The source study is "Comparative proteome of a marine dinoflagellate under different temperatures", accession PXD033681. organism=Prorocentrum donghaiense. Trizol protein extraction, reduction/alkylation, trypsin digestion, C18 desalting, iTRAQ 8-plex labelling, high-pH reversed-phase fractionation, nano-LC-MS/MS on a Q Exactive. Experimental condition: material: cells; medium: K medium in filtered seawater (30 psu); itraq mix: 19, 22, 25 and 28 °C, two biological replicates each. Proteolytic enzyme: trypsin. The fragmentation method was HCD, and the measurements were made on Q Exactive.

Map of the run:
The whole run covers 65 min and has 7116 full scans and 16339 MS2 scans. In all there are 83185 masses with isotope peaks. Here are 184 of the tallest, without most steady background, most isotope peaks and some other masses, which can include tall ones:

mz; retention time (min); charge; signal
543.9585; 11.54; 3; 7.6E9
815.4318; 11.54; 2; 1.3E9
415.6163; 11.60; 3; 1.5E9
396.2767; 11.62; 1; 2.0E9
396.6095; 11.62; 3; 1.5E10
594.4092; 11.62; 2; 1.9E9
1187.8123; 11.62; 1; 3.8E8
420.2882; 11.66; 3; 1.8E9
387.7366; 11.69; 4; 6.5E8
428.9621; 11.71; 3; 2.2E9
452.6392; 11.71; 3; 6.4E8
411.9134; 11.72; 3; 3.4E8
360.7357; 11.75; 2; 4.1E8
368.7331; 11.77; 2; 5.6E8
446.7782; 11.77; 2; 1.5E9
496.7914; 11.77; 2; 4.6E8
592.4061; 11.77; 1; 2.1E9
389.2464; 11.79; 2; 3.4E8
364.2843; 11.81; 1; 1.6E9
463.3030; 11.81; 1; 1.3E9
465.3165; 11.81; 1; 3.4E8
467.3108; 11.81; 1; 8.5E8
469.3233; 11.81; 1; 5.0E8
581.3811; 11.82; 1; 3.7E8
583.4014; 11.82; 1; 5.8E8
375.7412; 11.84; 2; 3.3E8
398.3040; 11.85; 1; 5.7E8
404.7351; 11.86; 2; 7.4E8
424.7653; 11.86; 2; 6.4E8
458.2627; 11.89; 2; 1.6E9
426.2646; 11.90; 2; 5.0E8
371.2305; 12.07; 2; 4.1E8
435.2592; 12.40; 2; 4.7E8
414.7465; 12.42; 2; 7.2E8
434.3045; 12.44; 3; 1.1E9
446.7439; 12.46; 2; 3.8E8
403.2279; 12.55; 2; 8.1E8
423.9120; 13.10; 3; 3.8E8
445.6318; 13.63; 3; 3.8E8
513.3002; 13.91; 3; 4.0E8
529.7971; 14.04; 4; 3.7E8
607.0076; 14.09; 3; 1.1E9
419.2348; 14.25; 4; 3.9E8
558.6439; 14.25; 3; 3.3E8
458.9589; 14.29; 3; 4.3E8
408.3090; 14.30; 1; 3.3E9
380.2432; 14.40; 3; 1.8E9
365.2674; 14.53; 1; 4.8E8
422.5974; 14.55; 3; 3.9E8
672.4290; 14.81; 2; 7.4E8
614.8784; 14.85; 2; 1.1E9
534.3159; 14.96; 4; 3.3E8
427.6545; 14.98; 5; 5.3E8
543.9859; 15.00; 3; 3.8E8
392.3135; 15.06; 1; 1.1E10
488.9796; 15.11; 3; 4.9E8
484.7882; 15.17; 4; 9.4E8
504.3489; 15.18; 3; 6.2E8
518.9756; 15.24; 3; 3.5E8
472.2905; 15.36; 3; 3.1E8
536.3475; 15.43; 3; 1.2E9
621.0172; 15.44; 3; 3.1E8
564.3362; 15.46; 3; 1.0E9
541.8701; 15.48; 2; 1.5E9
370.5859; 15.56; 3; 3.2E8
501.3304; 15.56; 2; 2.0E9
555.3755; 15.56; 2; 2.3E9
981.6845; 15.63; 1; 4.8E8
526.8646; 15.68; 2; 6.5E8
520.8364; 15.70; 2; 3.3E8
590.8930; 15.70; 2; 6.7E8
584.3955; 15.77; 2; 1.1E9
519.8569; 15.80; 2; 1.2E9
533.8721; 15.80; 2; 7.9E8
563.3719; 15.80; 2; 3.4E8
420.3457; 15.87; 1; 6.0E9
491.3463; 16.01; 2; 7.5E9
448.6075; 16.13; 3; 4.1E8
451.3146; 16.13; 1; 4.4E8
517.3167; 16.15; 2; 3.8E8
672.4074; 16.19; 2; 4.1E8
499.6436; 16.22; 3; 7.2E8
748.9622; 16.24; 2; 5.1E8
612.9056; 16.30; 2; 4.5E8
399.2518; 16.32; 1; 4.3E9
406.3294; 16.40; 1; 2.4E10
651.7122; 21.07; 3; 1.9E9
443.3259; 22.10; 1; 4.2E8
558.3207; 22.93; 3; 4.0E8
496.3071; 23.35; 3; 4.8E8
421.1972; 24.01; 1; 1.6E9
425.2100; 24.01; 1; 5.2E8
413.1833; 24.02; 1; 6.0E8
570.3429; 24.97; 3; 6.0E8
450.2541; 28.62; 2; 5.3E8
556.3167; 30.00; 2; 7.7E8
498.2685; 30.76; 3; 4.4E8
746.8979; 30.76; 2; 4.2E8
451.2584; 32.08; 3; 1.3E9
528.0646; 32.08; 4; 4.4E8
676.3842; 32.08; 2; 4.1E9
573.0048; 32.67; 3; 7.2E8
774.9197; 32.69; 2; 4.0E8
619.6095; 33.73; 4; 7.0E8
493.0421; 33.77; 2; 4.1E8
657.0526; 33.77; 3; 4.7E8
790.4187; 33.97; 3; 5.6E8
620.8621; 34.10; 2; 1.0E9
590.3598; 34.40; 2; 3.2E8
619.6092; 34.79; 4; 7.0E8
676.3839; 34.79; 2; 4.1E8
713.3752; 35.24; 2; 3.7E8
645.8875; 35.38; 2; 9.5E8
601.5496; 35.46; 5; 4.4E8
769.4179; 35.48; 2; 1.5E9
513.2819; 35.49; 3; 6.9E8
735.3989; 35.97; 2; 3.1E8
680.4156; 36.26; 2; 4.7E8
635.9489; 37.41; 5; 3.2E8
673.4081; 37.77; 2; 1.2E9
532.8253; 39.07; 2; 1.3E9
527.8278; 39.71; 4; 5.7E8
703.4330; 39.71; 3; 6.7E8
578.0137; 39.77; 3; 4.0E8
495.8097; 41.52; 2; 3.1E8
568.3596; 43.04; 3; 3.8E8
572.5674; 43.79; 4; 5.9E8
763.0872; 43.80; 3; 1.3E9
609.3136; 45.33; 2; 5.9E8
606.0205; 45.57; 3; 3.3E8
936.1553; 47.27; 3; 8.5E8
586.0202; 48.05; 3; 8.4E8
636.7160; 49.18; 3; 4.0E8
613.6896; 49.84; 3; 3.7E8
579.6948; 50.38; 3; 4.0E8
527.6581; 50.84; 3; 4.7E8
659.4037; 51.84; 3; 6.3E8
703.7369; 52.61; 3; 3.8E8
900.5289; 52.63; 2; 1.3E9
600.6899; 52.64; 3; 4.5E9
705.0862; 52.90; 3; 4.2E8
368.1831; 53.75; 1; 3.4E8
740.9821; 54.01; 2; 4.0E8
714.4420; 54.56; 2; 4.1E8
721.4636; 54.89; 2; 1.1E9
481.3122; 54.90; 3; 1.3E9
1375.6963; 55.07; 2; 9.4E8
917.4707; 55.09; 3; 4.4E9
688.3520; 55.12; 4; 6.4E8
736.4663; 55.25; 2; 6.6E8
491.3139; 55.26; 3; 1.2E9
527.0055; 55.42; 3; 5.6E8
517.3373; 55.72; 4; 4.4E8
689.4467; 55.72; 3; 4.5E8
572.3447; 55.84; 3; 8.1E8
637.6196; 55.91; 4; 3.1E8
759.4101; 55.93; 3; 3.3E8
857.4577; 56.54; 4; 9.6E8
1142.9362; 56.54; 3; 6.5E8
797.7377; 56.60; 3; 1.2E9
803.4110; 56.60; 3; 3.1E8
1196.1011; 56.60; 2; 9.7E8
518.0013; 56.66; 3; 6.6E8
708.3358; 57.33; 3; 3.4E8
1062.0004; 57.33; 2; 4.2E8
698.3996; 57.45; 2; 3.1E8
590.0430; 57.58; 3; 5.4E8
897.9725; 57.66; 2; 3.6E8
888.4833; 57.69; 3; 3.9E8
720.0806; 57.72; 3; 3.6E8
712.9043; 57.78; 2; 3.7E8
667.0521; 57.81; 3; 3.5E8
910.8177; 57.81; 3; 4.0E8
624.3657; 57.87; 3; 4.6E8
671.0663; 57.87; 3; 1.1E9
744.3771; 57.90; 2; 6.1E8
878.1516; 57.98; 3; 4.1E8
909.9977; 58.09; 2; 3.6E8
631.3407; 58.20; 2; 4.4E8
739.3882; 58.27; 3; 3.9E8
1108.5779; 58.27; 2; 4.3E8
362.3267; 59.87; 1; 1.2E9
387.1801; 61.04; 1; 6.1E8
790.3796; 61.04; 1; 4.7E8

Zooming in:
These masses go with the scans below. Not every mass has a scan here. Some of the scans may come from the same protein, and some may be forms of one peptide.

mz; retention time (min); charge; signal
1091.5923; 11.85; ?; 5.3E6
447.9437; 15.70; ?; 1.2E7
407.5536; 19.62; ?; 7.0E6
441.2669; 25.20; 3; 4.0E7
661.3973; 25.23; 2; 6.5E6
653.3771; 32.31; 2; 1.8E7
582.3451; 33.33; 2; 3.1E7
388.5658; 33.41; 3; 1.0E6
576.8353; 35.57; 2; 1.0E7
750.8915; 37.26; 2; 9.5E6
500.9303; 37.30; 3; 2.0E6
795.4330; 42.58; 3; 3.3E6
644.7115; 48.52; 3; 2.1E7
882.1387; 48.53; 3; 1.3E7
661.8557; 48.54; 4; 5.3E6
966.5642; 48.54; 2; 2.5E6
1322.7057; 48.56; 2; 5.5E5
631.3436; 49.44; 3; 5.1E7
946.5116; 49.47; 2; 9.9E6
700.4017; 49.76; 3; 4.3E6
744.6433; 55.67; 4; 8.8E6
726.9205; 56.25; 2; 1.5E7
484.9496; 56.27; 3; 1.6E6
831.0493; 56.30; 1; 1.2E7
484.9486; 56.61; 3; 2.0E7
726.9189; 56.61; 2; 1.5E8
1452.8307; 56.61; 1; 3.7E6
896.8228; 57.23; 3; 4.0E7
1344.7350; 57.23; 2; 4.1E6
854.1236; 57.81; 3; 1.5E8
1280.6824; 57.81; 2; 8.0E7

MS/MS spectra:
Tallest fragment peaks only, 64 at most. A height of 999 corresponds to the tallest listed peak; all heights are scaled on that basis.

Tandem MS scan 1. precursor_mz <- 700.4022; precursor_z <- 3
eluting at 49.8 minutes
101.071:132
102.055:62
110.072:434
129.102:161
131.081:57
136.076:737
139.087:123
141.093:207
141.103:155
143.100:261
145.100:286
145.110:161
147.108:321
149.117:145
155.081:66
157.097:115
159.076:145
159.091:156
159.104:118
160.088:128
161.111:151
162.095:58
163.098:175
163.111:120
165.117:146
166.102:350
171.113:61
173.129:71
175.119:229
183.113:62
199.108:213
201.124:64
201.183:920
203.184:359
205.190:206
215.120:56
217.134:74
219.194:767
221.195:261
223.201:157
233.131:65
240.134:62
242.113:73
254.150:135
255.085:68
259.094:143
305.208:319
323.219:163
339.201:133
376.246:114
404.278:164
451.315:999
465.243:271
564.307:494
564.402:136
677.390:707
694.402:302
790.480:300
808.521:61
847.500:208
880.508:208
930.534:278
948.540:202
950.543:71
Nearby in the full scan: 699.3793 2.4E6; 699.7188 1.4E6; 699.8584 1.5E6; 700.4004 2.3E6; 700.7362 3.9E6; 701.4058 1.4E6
Shortlist: {"[iTRAQ8plex]-C[Carbamidomethyl]VILGTVTASVNEK[iTRAQ8plex]": "99%"}
Matched peaks: y1 +K[iTRAQ8plex] 451.315; y3 +NE 694.402; y5 +SV 880.508; b1 +[iTRAQ8plex]-C[Carbamidomethyl] 465.243; b2 +V 564.307; b3 +I 677.390; b4 +L 790.480; b5 +G 847.500; b6 +T 948.540; b6-H2O 930.534; imm E 102.055

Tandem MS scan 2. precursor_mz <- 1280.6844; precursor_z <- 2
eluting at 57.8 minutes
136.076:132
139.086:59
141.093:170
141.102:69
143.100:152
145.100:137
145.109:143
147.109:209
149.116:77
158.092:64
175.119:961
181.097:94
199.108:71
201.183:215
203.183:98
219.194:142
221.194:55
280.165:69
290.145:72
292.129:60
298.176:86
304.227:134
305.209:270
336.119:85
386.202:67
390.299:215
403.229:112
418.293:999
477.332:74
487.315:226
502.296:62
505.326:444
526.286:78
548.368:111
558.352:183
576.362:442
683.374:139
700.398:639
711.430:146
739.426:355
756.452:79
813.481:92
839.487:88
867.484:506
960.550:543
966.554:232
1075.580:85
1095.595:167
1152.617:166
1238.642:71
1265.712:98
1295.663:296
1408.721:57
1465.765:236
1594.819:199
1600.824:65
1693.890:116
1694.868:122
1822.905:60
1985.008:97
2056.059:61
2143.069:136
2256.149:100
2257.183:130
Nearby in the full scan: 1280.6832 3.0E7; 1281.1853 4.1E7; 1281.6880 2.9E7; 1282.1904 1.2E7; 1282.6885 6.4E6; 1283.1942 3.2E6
Shortlist: {"[iTRAQ8plex]-LSAYQVEGIGYDFIPTVLDR": "99%"}
Matched peaks: y1 +R 175.119; y2 +D 290.145; y3 +L 403.229; y4 +V 502.296; y6 +PT 700.398; y7 +I 813.481; y8 +F 960.550; y9 +D 1075.580; y10 +Y 1238.642; y11 +G 1295.663; y12 +I 1408.721; y13 +G 1465.765; y14 +E 1594.819; y15 +V 1693.890; y17 +YQ 1985.008; y18 +A 2056.059; y19 +S 2143.069; b1 +[iTRAQ8plex]-L 418.293; b2 +S 505.326; b3 +A 576.362; b4 +Y 739.426; b5 +Q 867.484; b6 +V 966.554; b7 +E 1095.595; b8 +G 1152.617; b9 +I 1265.712; b12 +GYD 1600.824; y1-NH3 158.092; y3-NH3 386.202; y6-NH3 683.374; b2-H2O 487.315; b3-H2O 558.352; a1 390.299; a2 477.332; a3 548.368; a4 711.430; a5 839.487; internal PT-H2O 181.097; internal PT 199.108; internal PTV-H2O 280.165; internal YQ 292.129; internal PTV 298.176; internal GYD 336.119; internal PTVLD 526.286; imm Y 136.076; tag ion 305.209

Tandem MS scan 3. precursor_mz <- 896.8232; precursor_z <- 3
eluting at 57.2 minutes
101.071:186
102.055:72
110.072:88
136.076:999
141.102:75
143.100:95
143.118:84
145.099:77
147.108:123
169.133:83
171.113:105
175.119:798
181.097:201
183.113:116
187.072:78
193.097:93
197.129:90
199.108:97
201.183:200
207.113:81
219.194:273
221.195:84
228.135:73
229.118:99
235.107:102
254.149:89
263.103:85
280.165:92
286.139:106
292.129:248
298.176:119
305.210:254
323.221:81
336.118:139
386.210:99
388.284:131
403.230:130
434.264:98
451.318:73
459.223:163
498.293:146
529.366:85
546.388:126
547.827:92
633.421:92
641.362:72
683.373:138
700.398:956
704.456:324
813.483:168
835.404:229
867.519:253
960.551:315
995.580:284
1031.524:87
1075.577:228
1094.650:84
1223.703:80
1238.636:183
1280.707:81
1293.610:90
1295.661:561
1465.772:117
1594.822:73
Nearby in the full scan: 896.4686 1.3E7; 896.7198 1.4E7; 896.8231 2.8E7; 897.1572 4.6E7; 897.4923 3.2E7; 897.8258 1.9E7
Compared with scan 2, the neutral mass is about 128.09 Da heavier. The peaks in common include that scan's y6, y7, y8, y9, y10, y11, y13 and y14. Moved by the same mass: scan 2's b1 to 546.388 (b2 here), b2 to 633.421 (b3 here), b3 to 704.456 (b4 here), b4 to 867.519 (b5 here), b5 to 995.580 (b6 here).
Shortlist: {"K[iTRAQ8plex]LSAYQVEGIGYDFIPTVLDR": "98%"}
Matched peaks: y1 +R 175.119; y3 +LD 403.230; y6 +PTV 700.398; y7 +I 813.483; y8 +F 960.551; y9 +D 1075.577; y10 +Y 1238.636; y11 +G 1295.661; y13 +GI 1465.772; y14 +E 1594.822; b2 +K[iTRAQ8plex]L 546.388; b3 +S 633.421; b4 +A 704.456; b5 +Y 867.519; b5²⁺ 434.264; b6 +Q 995.580; b6²⁺ 498.293; b7 +V 1094.650; b7²⁺ 547.827; b8 +E 1223.703; b9 +G 1280.707; y6-NH3 683.373; b2-NH3 529.366; internal GI-CO 143.118; internal GI 171.113; internal PT-H2O 181.097; internal EG 187.072; internal PT 199.108; internal AY-CO 207.113; internal QV 228.135; internal VE 229.118; internal AY 235.107; internal DF 263.103; internal PTV-H2O 280.165; internal VEG 286.139; internal YQ 292.129; internal PTV 298.176; internal GYD 336.118; imm Q 101.071; imm E 102.055; imm Y 136.076; tag ion 305.210

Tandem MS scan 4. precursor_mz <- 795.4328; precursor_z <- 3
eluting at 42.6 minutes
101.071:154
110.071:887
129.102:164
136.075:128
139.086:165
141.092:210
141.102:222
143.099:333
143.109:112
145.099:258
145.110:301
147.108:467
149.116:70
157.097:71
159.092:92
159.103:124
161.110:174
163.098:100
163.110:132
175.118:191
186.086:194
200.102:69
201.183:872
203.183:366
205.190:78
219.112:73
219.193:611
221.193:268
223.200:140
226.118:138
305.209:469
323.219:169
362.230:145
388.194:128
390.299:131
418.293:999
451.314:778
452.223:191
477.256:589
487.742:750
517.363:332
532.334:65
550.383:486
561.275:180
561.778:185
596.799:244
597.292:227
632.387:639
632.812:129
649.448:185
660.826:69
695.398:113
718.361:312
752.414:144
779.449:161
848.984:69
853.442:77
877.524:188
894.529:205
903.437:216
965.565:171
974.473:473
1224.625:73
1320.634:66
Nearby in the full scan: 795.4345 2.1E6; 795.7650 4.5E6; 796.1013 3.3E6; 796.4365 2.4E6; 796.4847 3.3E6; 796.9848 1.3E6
Shortlist: {"[iTRAQ8plex]-GDPQGQAFSAGVAGGMVVK[iTRAQ8plex]": "90%"}
Matched peaks: y1 +K[iTRAQ8plex] 451.314; y2 +V 550.383; y3 +V 649.448; y6 +GGM 894.529; y7 +A 965.565; b1 +[iTRAQ8plex]-G 362.230; b2 +D 477.256; b11 1320.634; imm Q 101.071; tag ion 305.209

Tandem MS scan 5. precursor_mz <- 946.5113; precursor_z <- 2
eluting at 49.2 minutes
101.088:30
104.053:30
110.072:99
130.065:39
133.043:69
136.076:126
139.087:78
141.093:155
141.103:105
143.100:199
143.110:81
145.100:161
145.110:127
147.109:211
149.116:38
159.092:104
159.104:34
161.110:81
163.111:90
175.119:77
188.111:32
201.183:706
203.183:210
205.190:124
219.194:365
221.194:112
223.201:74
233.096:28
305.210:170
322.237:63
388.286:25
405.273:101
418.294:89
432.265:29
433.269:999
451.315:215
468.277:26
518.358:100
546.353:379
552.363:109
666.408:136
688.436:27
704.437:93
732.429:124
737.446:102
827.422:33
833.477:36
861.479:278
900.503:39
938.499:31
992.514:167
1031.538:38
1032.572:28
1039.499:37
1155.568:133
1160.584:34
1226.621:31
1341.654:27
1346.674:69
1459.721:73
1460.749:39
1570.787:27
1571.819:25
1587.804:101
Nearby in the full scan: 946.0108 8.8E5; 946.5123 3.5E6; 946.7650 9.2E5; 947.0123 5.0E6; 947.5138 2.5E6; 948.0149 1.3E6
Shortlist: {"[iTRAQ8plex]-QLWEMYANTK[iTRAQ8plex]": "99%"}
Matched peaks: y1 +K[iTRAQ8plex] 451.315; y2 +T 552.363; y3 +N 666.408; y4 +A 737.446; y5 +Y 900.503; y6 +M 1031.538; y7 +E 1160.584; y8 +W 1346.674; b1 +[iTRAQ8plex]-Q 433.269; b2 +L 546.353; b3 +W 732.429; b4 +E 861.479; b5 +M 992.514; b6 +Y 1155.568; b7 +A 1226.621; a1 405.273; a2 518.358; a3 704.437; a4 833.477; imm M 104.053; imm Y 136.076; imm W 159.092; tag ion 305.210

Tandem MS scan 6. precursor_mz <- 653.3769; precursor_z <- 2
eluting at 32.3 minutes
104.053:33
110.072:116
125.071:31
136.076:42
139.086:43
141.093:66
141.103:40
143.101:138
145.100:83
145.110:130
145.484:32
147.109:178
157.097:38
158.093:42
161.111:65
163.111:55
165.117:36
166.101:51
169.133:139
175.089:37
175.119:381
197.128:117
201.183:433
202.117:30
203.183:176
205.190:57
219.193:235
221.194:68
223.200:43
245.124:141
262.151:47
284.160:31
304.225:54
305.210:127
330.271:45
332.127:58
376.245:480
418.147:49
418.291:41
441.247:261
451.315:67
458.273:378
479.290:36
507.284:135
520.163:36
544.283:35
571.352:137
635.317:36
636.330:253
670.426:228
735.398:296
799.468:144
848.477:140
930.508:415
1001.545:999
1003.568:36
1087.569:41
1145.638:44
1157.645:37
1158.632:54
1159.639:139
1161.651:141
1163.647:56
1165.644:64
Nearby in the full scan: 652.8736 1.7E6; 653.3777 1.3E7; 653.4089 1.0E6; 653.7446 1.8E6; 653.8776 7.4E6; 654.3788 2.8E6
Shortlist: {"[iTRAQ8plex]-AMEVIPVSR": "99%"}
Matched peaks: y1 +R 175.119; y2 +S 262.151; y4 +PV 458.273; y5 +I 571.352; y6 +V 670.426; y7 +E 799.468; y8 +M 930.508; b1 +[iTRAQ8plex]-A 376.245; b2 +M 507.284; b3 +E 636.330; b4 +V 735.398; b5 +I 848.477; y1-NH3 158.093; y2-NH3 245.124; y4-NH3 441.247; a2 479.290; internal PV-CO 169.133; internal PV 197.128; internal PVS 284.160; imm M 104.053; tag ion 305.210

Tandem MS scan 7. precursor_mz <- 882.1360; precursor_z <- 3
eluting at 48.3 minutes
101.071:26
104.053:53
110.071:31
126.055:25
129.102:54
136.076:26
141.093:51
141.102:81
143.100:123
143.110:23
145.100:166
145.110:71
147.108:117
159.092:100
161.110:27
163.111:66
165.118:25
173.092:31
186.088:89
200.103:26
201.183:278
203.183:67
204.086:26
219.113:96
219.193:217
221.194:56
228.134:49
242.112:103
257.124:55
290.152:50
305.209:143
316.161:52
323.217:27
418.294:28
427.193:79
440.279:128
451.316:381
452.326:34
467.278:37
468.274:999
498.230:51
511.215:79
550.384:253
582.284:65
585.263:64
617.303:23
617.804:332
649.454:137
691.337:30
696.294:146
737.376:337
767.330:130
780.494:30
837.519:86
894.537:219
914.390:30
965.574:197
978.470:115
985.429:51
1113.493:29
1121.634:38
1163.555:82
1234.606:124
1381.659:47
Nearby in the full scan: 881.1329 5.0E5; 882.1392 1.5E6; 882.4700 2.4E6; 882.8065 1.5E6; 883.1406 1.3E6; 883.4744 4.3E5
Against scan 4, this peptide measures about 260.11 Da heavier. The peaks in common include scan 4's y1, y2, y3, y6 and y7. Shifted by that mass: scan 4's b2 to 737.376 (b4 here).
Shortlist: {"[iTRAQ8plex]-YPGDPQGQAFSAGVAGGMVVK[iTRAQ8plex]": "90%"}
Matched peaks: y1 +K[iTRAQ8plex] 451.316; y2 +V 550.384; y3 +V 649.454; y4 +M 780.494; y5 +G 837.519; y6 +G 894.537; y7 +A 965.574; b1 +[iTRAQ8plex]-Y 468.274; b4 +PGD 737.376; a1 440.279; internal QG 186.088; internal QA 200.103; internal AF 219.113; internal AGV 228.134; internal GQA 257.124; imm Q 101.071; imm M 104.053; imm Y 136.076; tag ion 305.209

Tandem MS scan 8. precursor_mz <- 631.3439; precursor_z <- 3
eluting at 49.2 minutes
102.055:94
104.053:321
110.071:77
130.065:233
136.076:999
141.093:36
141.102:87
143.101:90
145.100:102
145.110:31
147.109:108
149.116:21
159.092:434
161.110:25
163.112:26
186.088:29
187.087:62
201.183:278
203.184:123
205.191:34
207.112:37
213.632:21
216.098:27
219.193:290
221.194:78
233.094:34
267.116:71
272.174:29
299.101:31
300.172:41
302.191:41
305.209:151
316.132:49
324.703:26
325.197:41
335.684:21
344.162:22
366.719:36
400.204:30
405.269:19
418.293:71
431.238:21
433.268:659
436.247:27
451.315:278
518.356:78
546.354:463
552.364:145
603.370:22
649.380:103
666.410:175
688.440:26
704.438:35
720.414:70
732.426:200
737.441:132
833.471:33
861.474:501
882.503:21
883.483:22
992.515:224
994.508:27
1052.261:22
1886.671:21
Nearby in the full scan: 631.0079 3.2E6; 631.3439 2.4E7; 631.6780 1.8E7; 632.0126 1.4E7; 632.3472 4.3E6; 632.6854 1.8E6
Same neutral mass as scan 5, in a different charge state and at about the same time. Recurring here: that scan's b2, b3, b4, b5, y1, y2, y3 and y4.
Shortlist: {"[iTRAQ8plex]-QLWEMYANTK[iTRAQ8plex]": "99%"}
Matched peaks: y1 +K[iTRAQ8plex] 451.315; y2 +T 552.364; y3 +N 666.410; y4 +A 737.441; b1 +[iTRAQ8plex]-Q 433.268; b2 +L 546.354; b3 +W 732.426; b4 +E 861.474; b5 +M 992.515; y3-NH3 649.380; y3-H2O²⁺ 324.703; y3-NH3²⁺ 325.197; y4-NH3 720.414; y5-H2O 882.503; y5-NH3 883.483; a1 405.269; a2 518.356; a3 704.438; internal AN 186.088; internal NT 216.098; internal LW-CO 272.174; internal LW 300.172; imm E 102.055; imm M 104.053; imm Y 136.076; imm W 159.092; tag ion 305.209

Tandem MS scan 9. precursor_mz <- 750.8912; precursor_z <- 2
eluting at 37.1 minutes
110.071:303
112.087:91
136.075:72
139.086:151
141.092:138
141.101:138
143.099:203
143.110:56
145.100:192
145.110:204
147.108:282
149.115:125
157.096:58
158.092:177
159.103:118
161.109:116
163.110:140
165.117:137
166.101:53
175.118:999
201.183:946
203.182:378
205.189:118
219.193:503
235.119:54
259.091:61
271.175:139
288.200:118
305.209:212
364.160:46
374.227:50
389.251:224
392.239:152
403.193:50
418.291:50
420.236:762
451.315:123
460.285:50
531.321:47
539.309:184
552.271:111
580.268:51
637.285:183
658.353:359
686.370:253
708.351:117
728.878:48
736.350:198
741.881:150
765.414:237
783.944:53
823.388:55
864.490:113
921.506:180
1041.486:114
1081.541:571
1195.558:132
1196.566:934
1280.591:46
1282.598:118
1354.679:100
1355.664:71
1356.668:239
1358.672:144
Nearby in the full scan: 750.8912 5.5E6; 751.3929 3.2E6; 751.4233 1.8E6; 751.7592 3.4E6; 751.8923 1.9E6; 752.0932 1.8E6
Shortlist: {"[iTRAQ8plex]-DC[Carbamidomethyl]GVSFATALR": "99%"}
Matched peaks: y1 +R 175.118; y2 +L 288.200; y4 +TA 460.285; y5 +A 531.321; y7 +SF 765.414; y8 +V 864.490; y9 +G 921.506; y10 +C[Carbamidomethyl] 1081.541; b1 +[iTRAQ8plex]-D 420.236; b2 +C[Carbamidomethyl] 580.268; b3 +G 637.285; b4 +V 736.350; b5 +S 823.388; b7 +FA 1041.486; y1-NH3 158.092; y2-NH3 271.175; b9-H2O 1195.558; a1 392.239; a2 552.271; precursor-H2O²⁺ 741.881; imm R-NH3 112.087; tag ion 305.209

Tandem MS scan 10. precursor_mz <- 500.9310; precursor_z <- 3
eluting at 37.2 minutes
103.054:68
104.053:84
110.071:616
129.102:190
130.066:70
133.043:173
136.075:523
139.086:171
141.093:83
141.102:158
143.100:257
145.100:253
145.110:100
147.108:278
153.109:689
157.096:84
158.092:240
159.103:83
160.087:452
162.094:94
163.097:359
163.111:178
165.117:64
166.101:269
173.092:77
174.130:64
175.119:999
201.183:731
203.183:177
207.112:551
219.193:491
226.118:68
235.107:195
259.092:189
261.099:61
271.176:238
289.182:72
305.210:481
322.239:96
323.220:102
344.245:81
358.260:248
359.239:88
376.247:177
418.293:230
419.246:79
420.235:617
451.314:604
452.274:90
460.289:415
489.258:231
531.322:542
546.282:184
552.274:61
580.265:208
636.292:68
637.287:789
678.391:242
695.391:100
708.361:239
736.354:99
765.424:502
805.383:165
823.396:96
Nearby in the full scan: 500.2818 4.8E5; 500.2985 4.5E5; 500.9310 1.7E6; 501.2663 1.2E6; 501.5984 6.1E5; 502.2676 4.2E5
Same neutral mass as scan 9, at another charge and at about the same time. Shared peaks include scan 9's b2, b3, b4, b5, y1, y4, y5 and y7.
Shortlist: {"[iTRAQ8plex]-DC[Carbamidomethyl]GVSFATALR": "99%"}
Matched peaks: y1 +R 175.119; y3 +AL 359.239; y4 +T 460.289; y5 +A 531.322; y6 +F 678.391; y7 +S 765.424; b1 +[iTRAQ8plex]-D 420.235; b2 +C[Carbamidomethyl] 580.265; b3 +G 637.287; b4 +V 736.354; b5 +S 823.396; y1-NH3 158.092; y2-NH3 271.176; b5-H2O 805.383; a2 552.274; a4 708.361; imm C(cam) 133.043; tag ion 305.210

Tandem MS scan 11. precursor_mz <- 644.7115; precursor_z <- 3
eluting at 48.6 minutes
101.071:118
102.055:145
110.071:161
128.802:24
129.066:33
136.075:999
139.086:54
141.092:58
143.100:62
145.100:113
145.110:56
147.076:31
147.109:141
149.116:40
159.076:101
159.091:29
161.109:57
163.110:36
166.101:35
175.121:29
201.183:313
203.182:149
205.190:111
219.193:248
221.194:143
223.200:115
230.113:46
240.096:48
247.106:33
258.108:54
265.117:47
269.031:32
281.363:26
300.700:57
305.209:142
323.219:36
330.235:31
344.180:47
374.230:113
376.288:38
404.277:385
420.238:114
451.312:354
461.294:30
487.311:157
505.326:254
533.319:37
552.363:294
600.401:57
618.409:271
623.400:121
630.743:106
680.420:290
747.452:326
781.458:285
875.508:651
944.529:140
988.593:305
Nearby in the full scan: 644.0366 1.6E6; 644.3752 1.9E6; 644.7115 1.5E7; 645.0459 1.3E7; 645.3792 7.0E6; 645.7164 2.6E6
Shortlist: {"[iTRAQ8plex]-VTLEQLYAGTTK[iTRAQ8plex]": "99%"}
Matched peaks: y1 +K[iTRAQ8plex] 451.312; y2 +T 552.363; y5 +AGT 781.458; y6 +Y 944.529; b1 +[iTRAQ8plex]-V 404.277; b2 +T 505.326; b3 +L 618.409; b4 +E 747.452; b5 +Q 875.508; b6 +L 988.593; b2-H2O 487.311; b3-H2O 600.401; a1 376.288; internal AG 129.066; internal GT 159.076; internal AGT 230.113; internal EQ-H2O 240.096; internal EQ 258.108; internal TLE 344.180; imm Q 101.071; imm E 102.055; imm Y 136.075; tag ion 305.209

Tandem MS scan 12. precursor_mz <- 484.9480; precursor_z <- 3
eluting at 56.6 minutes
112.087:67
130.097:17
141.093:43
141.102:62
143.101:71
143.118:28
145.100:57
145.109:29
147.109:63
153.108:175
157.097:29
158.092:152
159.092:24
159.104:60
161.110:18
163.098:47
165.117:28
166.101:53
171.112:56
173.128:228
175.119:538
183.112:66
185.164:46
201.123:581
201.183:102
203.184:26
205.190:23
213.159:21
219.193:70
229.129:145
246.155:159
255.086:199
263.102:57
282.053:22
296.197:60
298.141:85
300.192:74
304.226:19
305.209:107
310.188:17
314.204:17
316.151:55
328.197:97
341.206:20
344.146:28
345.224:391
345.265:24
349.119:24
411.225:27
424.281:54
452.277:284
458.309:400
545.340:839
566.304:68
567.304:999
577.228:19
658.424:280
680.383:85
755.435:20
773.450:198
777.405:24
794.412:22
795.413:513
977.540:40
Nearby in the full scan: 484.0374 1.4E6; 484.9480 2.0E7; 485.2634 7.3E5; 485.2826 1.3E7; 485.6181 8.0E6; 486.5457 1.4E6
Shortlist: {"[iTRAQ8plex]-FDLDLSLVAR": "99%"}
Matched peaks: y1 +R 175.119; y2 +A 246.155; y3 +V 345.224; y4 +L 458.309; y5 +S 545.340; y6 +L 658.424; y7 +D 773.450; b1 +[iTRAQ8plex]-F 452.277; b2 +D 567.304; b4 +LD 795.413; y1-NH3 158.092; y2-NH3 229.129; y3-NH3 328.197; y7-H2O 755.435; b4-H2O 777.405; a1 424.281; internal VA-CO 143.118; internal VA 171.112; internal LS-CO 173.128; internal LS-H2O 183.112; internal LV-CO 185.164; internal LS 201.123; internal LV 213.159; internal LSL-H2O 296.197; internal DLS-H2O 298.141; internal SLV 300.192; internal LSL 314.204; internal DLS 316.151; internal DLD 344.146; imm R-NH3 112.087; tag ion 305.209

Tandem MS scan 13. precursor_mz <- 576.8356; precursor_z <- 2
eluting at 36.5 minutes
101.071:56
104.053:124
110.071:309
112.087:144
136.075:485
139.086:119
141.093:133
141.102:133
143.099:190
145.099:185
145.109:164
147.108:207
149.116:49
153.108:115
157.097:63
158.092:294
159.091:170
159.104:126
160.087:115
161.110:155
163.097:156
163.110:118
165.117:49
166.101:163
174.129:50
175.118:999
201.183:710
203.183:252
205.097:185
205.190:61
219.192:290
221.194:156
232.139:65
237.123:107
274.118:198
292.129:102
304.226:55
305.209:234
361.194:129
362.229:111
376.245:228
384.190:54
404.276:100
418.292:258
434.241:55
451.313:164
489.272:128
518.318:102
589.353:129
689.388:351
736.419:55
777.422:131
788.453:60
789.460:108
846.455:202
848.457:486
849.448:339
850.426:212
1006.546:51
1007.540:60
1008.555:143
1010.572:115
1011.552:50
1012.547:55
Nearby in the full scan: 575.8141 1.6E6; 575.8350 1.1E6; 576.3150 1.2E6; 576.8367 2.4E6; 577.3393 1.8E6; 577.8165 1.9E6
Shortlist: no peptide assigned

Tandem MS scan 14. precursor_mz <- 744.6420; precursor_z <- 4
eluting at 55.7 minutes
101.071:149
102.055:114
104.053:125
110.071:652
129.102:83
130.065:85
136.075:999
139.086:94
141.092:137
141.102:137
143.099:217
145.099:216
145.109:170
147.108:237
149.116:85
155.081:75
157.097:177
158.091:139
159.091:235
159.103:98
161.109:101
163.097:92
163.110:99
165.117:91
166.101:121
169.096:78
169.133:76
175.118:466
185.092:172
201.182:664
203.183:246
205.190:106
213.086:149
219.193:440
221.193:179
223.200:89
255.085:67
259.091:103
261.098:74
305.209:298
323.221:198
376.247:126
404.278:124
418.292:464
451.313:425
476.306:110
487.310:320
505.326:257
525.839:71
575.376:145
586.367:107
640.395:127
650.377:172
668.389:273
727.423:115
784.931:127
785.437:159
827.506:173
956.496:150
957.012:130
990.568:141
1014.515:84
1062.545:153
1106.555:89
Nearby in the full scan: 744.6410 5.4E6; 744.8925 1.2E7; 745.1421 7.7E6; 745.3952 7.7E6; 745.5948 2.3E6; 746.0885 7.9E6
Shortlist: unknown

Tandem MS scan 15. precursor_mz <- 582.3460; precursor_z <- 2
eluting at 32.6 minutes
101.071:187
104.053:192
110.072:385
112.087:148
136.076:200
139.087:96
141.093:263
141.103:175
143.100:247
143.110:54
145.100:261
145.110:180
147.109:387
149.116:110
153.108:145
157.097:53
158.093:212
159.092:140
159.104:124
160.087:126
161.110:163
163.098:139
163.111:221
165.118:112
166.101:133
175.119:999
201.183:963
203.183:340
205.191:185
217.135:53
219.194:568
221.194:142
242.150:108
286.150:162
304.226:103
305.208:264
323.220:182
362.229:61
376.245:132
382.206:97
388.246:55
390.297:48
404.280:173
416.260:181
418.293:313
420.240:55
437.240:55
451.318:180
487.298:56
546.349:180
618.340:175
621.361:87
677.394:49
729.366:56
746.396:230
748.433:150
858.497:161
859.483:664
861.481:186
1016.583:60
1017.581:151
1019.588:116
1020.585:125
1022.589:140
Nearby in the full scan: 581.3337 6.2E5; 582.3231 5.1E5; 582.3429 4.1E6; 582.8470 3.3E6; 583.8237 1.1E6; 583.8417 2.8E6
Shortlist: {"[iTRAQ8plex]-LQMALQR": "65%"}
Matched peaks: y1 +R 175.119; y3 +LQ 416.260; y4 +A 487.298; y5 +M 618.340; y6 +Q 746.396; b1 +[iTRAQ8plex]-L 418.293; b2 +Q 546.349; b3 +M 677.394; b4 +A 748.433; y1-NH3 158.093; y2-NH3 286.150; y6-NH3 729.366; a1 390.297; imm Q 101.071; imm M 104.053; imm R-NH3 112.087

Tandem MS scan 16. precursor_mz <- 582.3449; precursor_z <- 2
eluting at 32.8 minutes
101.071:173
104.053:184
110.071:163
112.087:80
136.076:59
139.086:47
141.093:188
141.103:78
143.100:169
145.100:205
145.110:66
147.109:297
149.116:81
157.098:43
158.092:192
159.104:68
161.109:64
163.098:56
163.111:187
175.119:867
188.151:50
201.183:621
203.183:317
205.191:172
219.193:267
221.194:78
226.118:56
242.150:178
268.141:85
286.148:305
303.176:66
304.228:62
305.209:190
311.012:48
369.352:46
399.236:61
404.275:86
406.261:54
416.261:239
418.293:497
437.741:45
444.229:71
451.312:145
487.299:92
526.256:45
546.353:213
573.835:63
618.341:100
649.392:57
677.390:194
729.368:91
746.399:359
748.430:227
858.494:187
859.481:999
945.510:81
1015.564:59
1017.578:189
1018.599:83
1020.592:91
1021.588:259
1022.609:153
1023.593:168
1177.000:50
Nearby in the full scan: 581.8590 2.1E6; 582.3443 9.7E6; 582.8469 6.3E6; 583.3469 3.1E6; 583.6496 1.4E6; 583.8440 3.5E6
Shortlist: {"[iTRAQ8plex]-LQMALQR": "95%"}
Matched peaks: y1 +R 175.119; y2 +Q 303.176; y3 +L 416.261; y4 +A 487.299; y5 +M 618.341; y6 +Q 746.399; b1 +[iTRAQ8plex]-L 418.293; b2 +Q 546.353; b3 +M 677.390; b4 +A 748.430; y1-NH3 158.092; y2-NH3 286.148; y3-NH3 399.236; y6-NH3 729.368; a3 649.392; precursor-NH3²⁺ 573.835; internal QMAL 444.229; imm Q 101.071; imm M 104.053; imm R-NH3 112.087; tag ion 305.209

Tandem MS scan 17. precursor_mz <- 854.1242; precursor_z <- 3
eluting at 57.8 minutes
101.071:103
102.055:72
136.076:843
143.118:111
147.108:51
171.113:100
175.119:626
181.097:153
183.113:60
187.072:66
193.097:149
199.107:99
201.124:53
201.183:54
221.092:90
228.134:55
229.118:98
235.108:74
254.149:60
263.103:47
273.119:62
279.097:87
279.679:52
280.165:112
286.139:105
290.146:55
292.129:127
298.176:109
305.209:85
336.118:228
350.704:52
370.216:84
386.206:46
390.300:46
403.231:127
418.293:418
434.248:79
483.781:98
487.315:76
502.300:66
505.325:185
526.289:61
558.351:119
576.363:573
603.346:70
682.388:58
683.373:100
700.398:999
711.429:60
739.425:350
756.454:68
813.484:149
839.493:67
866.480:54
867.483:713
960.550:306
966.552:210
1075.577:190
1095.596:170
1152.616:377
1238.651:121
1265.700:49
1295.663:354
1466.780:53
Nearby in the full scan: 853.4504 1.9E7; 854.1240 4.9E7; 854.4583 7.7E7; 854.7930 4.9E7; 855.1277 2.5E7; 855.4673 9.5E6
The same neutral mass as scan 2, in a different charge state and at about the same time. The peaks in common include that scan's y3, y4, y6, y7, y8, y9, y10 and y11.
Shortlist: {"[iTRAQ8plex]-LSAYQVEGIGYDFIPTVLDR": "99%"}
Matched peaks: y1 +R 175.119; y2 +D 290.146; y3 +L 403.231; y4 +V 502.300; y5 +T 603.346; y6 +P 700.398; y6²⁺ 350.704; y7 +I 813.484; y8 +F 960.550; y9 +D 1075.577; y10 +Y 1238.651; y11 +G 1295.663; b1 +[iTRAQ8plex]-L 418.293; b2 +S 505.325; b3 +A 576.363; b4 +Y 739.425; b5 +Q 867.483; b6 +V 966.552; b7 +E 1095.596; b8 +G 1152.616; b9 +I 1265.700; y2-NH3 273.119; y3-NH3 386.206; y6-H2O 682.388; y6-NH3 683.373; b2-H2O 487.315; b3-H2O 558.351; a1 390.300; a4 711.429; a5 839.493; internal GI-CO 143.118; internal GI 171.113; internal PT-H2O 181.097; internal TV-H2O 183.113; internal EG 187.072; internal GY-CO 193.097; internal PT 199.107; internal TV 201.124; internal GY 221.092; internal QV 228.134; internal VE 229.118; internal AY 235.108; internal DF 263.103; internal YD 279.097; internal PTV-H2O 280.165; internal VEG 286.139; internal YQ 292.129; internal PTV 298.176; internal GYD 336.118; internal PTVLD 526.289; imm Q 101.071; imm E 102.055; imm Y 136.076

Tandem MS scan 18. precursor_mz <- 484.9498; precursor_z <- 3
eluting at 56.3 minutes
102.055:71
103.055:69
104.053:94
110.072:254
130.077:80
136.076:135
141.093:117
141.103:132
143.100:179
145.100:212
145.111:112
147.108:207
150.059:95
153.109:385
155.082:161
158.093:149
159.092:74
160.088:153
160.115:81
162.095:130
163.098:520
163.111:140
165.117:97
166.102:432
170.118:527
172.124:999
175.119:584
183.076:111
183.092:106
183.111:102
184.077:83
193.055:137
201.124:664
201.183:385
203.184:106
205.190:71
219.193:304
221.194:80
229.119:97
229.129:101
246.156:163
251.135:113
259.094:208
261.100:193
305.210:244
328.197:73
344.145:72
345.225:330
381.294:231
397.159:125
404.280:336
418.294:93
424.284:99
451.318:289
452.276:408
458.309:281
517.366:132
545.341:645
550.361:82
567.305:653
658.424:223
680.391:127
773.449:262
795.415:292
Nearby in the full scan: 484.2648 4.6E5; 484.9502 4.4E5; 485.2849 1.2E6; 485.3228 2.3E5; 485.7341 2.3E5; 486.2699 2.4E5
Same precursor as scan 12 and at about the same time. Recurring here: scan 12's b4, y1, y2, y3, y4, y5, y6 and y7.
Shortlist: {"[iTRAQ8plex]-FDLDLSLVAR": "99%"}
Matched peaks: y1 +R 175.119; y2 +A 246.156; y3 +V 345.225; y4 +L 458.309; y5 +S 545.341; y6 +L 658.424; y7 +D 773.449; b1 +[iTRAQ8plex]-F 452.276; b2 +D 567.305; b3 +L 680.391; b4 +D 795.415; y1-NH3 158.093; y2-NH3 229.129; y3-NH3 328.197; a1 424.284; internal DLD 344.145; tag ion 305.210

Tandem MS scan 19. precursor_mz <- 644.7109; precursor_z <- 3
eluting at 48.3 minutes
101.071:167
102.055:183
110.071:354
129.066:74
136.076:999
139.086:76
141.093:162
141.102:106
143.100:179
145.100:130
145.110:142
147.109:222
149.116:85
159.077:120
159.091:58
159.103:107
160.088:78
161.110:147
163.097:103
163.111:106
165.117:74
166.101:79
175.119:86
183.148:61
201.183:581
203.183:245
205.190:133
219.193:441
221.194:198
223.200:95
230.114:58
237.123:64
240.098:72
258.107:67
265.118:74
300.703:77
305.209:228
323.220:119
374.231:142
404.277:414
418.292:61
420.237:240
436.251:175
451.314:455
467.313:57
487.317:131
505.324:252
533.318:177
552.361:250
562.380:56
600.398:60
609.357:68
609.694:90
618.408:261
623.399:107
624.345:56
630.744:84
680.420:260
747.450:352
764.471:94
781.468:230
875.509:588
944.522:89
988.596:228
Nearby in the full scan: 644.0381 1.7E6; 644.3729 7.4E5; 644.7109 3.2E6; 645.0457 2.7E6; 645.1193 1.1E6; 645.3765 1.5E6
Same precursor as scan 11 and at about the same time. The peaks in common include scan 11's b3, b4, b5, b6, y1, y2, y5 and y6.
Shortlist: {"[iTRAQ8plex]-VTLEQLYAGTTK[iTRAQ8plex]": "99%"}
Matched peaks: y1 +K[iTRAQ8plex] 451.314; y2 +T 552.361; y5 +AGT 781.468; y6 +Y 944.522; b1 +[iTRAQ8plex]-V 404.277; b2 +T 505.324; b3 +L 618.408; b4 +E 747.450; b5 +Q 875.509; b6 +L 988.596; b2-H2O 487.317; b3-H2O 600.398; internal AGT 230.114; imm Q 101.071; imm E 102.055; imm Y 136.076; tag ion 305.209

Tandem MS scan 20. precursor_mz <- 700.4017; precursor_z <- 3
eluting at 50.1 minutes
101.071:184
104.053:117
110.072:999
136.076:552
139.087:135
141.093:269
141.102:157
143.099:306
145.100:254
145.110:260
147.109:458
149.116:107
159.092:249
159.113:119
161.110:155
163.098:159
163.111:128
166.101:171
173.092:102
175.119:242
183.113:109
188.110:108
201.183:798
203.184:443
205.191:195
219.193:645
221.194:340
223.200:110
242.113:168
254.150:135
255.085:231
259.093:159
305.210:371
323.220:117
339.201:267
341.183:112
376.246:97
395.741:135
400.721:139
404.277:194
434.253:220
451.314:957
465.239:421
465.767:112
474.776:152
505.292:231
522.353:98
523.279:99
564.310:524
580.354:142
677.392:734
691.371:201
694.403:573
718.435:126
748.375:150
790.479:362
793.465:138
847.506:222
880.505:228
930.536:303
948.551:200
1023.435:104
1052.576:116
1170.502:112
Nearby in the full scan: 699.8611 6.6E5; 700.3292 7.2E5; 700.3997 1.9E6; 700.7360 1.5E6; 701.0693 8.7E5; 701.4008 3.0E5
The same precursor as scan 1 and at about the same time. Recurring here: that scan's b2, b3, b4, b5, b6, y1, y3 and y5.
Shortlist: {"[iTRAQ8plex]-C[Carbamidomethyl]VILGTVTASVNEK[iTRAQ8plex]": "99%"}
Matched peaks: y1 +K[iTRAQ8plex] 451.314; y2 +E 580.354; y3 +N 694.403; y4 +V 793.465; y5 +S 880.505; y7 +TA 1052.576; b1 +[iTRAQ8plex]-C[Carbamidomethyl] 465.239; b2 +V 564.310; b3 +I 677.392; b4 +L 790.479; b5 +G 847.506; b6 +T 948.551; b6-H2O 930.536; tag ion 305.210

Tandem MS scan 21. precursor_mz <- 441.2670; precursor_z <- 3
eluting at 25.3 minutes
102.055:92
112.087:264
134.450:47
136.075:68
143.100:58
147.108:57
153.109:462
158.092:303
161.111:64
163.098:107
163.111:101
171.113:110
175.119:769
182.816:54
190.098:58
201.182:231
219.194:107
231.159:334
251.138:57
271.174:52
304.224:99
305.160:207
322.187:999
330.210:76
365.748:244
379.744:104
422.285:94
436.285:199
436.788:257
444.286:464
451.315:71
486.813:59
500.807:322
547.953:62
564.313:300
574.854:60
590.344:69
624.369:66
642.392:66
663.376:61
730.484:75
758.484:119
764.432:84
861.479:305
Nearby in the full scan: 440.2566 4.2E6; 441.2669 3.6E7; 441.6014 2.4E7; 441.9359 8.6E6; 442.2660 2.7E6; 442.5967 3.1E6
Shortlist: {"[iTRAQ8plex]-RPTVLEFR": "99%"}
Matched peaks: y1 +R 175.119; y2 +F 322.187; y4 +LE 564.313; y5 +V 663.376; y6 +T 764.432; y7 +P 861.479; b1²⁺ +[iTRAQ8plex]-R 231.159; b3²⁺ +PT 330.210; b4 +V 758.484; b4²⁺ 379.744; b5²⁺ +L 436.285; b6²⁺ +E 500.807; y1-NH3 158.092; y2-NH3 305.160; b2-NH3²⁺ 271.174; b3-NH3 642.392; a4 730.484; imm E 102.055; imm R-NH3 112.087

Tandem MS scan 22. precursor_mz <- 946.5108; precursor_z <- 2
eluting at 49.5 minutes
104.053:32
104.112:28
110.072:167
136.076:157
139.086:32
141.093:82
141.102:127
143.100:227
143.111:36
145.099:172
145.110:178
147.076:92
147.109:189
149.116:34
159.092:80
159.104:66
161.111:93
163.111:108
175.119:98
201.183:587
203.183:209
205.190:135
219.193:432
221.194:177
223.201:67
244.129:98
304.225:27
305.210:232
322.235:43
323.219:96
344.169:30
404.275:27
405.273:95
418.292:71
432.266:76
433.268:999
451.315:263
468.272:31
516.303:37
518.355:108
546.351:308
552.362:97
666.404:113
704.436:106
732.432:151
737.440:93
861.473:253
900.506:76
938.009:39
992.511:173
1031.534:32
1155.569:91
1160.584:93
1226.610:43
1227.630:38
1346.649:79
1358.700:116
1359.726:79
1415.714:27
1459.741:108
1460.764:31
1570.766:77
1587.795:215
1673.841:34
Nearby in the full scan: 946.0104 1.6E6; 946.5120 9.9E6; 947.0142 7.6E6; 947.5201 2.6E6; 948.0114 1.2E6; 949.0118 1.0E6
The same precursor as scan 5 and at about the same time. Recurring here: that scan's b7, y1, y2, y3, y4, y5, y6 and y7.
Shortlist: {"[iTRAQ8plex]-QLWEMYANTK[iTRAQ8plex]": "99%"}
Matched peaks: y1 +K[iTRAQ8plex] 451.315; y2 +T 552.362; y3 +N 666.404; y4 +A 737.440; y5 +Y 900.506; y6 +M 1031.534; y7 +E 1160.584; y9 +LW 1459.741; b1 +[iTRAQ8plex]-Q 433.268; b2 +L 546.351; b3 +W 732.432; b4 +E 861.473; b5 +M 992.511; b6 +Y 1155.569; b7 +A 1226.610; a1 405.273; a2 518.355; a3 704.436; imm M 104.053; imm Y 136.076; imm W 159.092; tag ion 305.210

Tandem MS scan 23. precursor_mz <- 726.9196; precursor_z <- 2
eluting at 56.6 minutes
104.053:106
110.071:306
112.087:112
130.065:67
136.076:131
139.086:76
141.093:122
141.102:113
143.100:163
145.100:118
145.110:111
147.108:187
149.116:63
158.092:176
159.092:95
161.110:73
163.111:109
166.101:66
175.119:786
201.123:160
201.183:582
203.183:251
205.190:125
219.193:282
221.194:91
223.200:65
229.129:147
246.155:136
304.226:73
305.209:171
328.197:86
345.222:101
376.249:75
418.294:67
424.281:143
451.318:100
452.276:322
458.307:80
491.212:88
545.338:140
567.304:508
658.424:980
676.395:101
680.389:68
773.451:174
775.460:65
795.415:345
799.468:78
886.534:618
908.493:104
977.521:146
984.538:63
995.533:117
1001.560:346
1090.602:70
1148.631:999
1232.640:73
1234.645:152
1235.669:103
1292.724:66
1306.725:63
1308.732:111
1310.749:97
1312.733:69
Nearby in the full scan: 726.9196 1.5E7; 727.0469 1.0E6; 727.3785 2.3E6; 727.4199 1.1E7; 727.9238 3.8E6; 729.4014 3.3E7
The same neutral mass as scan 12, at another charge and at about the same time. Shared peaks include that scan's b4, y1, y2, y3, y4, y5, y6 and y7.
Shortlist: {"[iTRAQ8plex]-FDLDLSLVAR": "99%"}
Matched peaks: y1 +R 175.119; y2 +A 246.155; y3 +V 345.222; y4 +L 458.307; y5 +S 545.338; y6 +L 658.424; y7 +D 773.451; y8 +L 886.534; y9 +D 1001.560; b1 +[iTRAQ8plex]-F 452.276; b2 +D 567.304; b3 +L 680.389; b4 +D 795.415; b5 +L 908.493; b6 +S 995.533; y1-NH3 158.092; y2-NH3 229.129; y3-NH3 328.197; y9-NH3 984.538; b6-H2O 977.521; b7-H2O 1090.602; a1 424.281; internal LS 201.123; imm R-NH3 112.087

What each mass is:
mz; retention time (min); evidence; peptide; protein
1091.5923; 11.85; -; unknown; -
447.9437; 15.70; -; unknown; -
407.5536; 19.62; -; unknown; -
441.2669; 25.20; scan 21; [iTRAQ8plex]-RPTVLEFR; Dynamin GTPase domain-containing protein (A0ABN9V8X9)
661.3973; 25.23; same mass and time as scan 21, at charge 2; [iTRAQ8plex]-RPTVLEFR; Dynamin GTPase domain-containing protein (A0ABN9V8X9)
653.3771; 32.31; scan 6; [iTRAQ8plex]-AMEVIPVSR; Peptidylprolyl isomerase (A0ABN9V9Q5)
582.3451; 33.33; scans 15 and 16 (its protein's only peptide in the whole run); [iTRAQ8plex]-LQMALQR; peptidylprolyl isomerase (A0ABN9T4Q8) (rests on one peptide)
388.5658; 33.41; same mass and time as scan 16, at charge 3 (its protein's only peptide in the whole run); [iTRAQ8plex]-LQMALQR; peptidylprolyl isomerase (A0ABN9T4Q8) (rests on one peptide)
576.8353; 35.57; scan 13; unknown; -
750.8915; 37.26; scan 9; [iTRAQ8plex]-DC[Carbamidomethyl]GVSFATALR; Dynamin GTPase domain-containing protein (A0ABN9V8X9)
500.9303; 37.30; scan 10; [iTRAQ8plex]-DC[Carbamidomethyl]GVSFATALR; Dynamin GTPase domain-containing protein (A0ABN9V8X9)
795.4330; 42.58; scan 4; [iTRAQ8plex]-GDPQGQAFSAGVAGGMVVK[iTRAQ8plex]; Peptidylprolyl isomerase (A0ABN9V9Q5)
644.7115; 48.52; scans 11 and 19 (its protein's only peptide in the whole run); [iTRAQ8plex]-VTLEQLYAGTTK[iTRAQ8plex]; J domain-containing protein (A0ABN9X381) (rests on one peptide)
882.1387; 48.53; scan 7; [iTRAQ8plex]-YPGDPQGQAFSAGVAGGMVVK[iTRAQ8plex]; Peptidylprolyl isomerase (A0ABN9V9Q5)
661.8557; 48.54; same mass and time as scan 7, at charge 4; [iTRAQ8plex]-YPGDPQGQAFSAGVAGGMVVK[iTRAQ8plex]; Peptidylprolyl isomerase (A0ABN9V9Q5)
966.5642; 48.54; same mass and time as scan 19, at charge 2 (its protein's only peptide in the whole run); [iTRAQ8plex]-VTLEQLYAGTTK[iTRAQ8plex]; J domain-containing protein (A0ABN9X381) (rests on one peptide)
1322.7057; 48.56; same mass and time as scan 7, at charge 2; [iTRAQ8plex]-YPGDPQGQAFSAGVAGGMVVK[iTRAQ8plex]; Peptidylprolyl isomerase (A0ABN9V9Q5)
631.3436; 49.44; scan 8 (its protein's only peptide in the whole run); [iTRAQ8plex]-QLWEMYANTK[iTRAQ8plex]; Uncharacterized protein (A0ABN9Q137) (rests on one peptide)
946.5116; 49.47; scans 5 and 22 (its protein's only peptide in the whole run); [iTRAQ8plex]-QLWEMYANTK[iTRAQ8plex]; Uncharacterized protein (A0ABN9Q137) (rests on one peptide)
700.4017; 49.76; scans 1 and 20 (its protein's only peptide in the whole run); [iTRAQ8plex]-C[Carbamidomethyl]VILGTVTASVNEK[iTRAQ8plex]; Protochlorophyllide reductase (A0ABN9RN13) (rests on one peptide)
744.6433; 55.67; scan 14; unknown; -
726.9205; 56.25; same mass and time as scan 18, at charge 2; [iTRAQ8plex]-FDLDLSLVAR; FAD-dependent oxidoreductase 2 FAD-binding domain-containing protein (A0ABN9Y4N9)
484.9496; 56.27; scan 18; [iTRAQ8plex]-FDLDLSLVAR; FAD-dependent oxidoreductase 2 FAD-binding domain-containing protein (A0ABN9Y4N9)
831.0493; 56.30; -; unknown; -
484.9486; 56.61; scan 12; [iTRAQ8plex]-FDLDLSLVAR; FAD-dependent oxidoreductase 2 FAD-binding domain-containing protein (A0ABN9Y4N9)
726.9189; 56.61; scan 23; [iTRAQ8plex]-FDLDLSLVAR; FAD-dependent oxidoreductase 2 FAD-binding domain-containing protein (A0ABN9Y4N9)
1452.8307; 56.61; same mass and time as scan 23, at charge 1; [iTRAQ8plex]-FDLDLSLVAR; FAD-dependent oxidoreductase 2 FAD-binding domain-containing protein (A0ABN9Y4N9)
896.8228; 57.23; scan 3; K[iTRAQ8plex]LSAYQVEGIGYDFIPTVLDR; Tryptophan synthase beta chain-like PALP domain-containing protein (A0ABN9SG27)
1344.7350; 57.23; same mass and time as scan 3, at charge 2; K[iTRAQ8plex]LSAYQVEGIGYDFIPTVLDR; Tryptophan synthase beta chain-like PALP domain-containing protein (A0ABN9SG27)
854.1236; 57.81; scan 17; [iTRAQ8plex]-LSAYQVEGIGYDFIPTVLDR; Tryptophan synthase beta chain-like PALP domain-containing protein (A0ABN9SG27)
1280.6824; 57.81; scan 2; [iTRAQ8plex]-LSAYQVEGIGYDFIPTVLDR; Tryptophan synthase beta chain-like PALP domain-containing protein (A0ABN9SG27)

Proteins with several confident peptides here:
- Scans 2, 3 and 17: 2 peptides of Tryptophan synthase beta chain-like PALP domain-containing protein (PCOR1329_LOCUS29382, A0ABN9SG27, Prorocentrum cordatum). These scans cover residues 309-329 of its 433 residues.
- Scans 4, 6 and 7: 3 peptides of Peptidylprolyl isomerase (PCOR1329_LOCUS55891, A0ABN9V9Q5, Prorocentrum cordatum). These scans cover residues 96-125 of its 202 residues.
- Scans 9, 10 and 21: 2 peptides of Dynamin GTPase domain-containing protein (PCOR1329_LOCUS55112, A0ABN9V8X9, Prorocentrum cordatum). These scans cover residues 622-629 and 897-907 of its 1279 residues.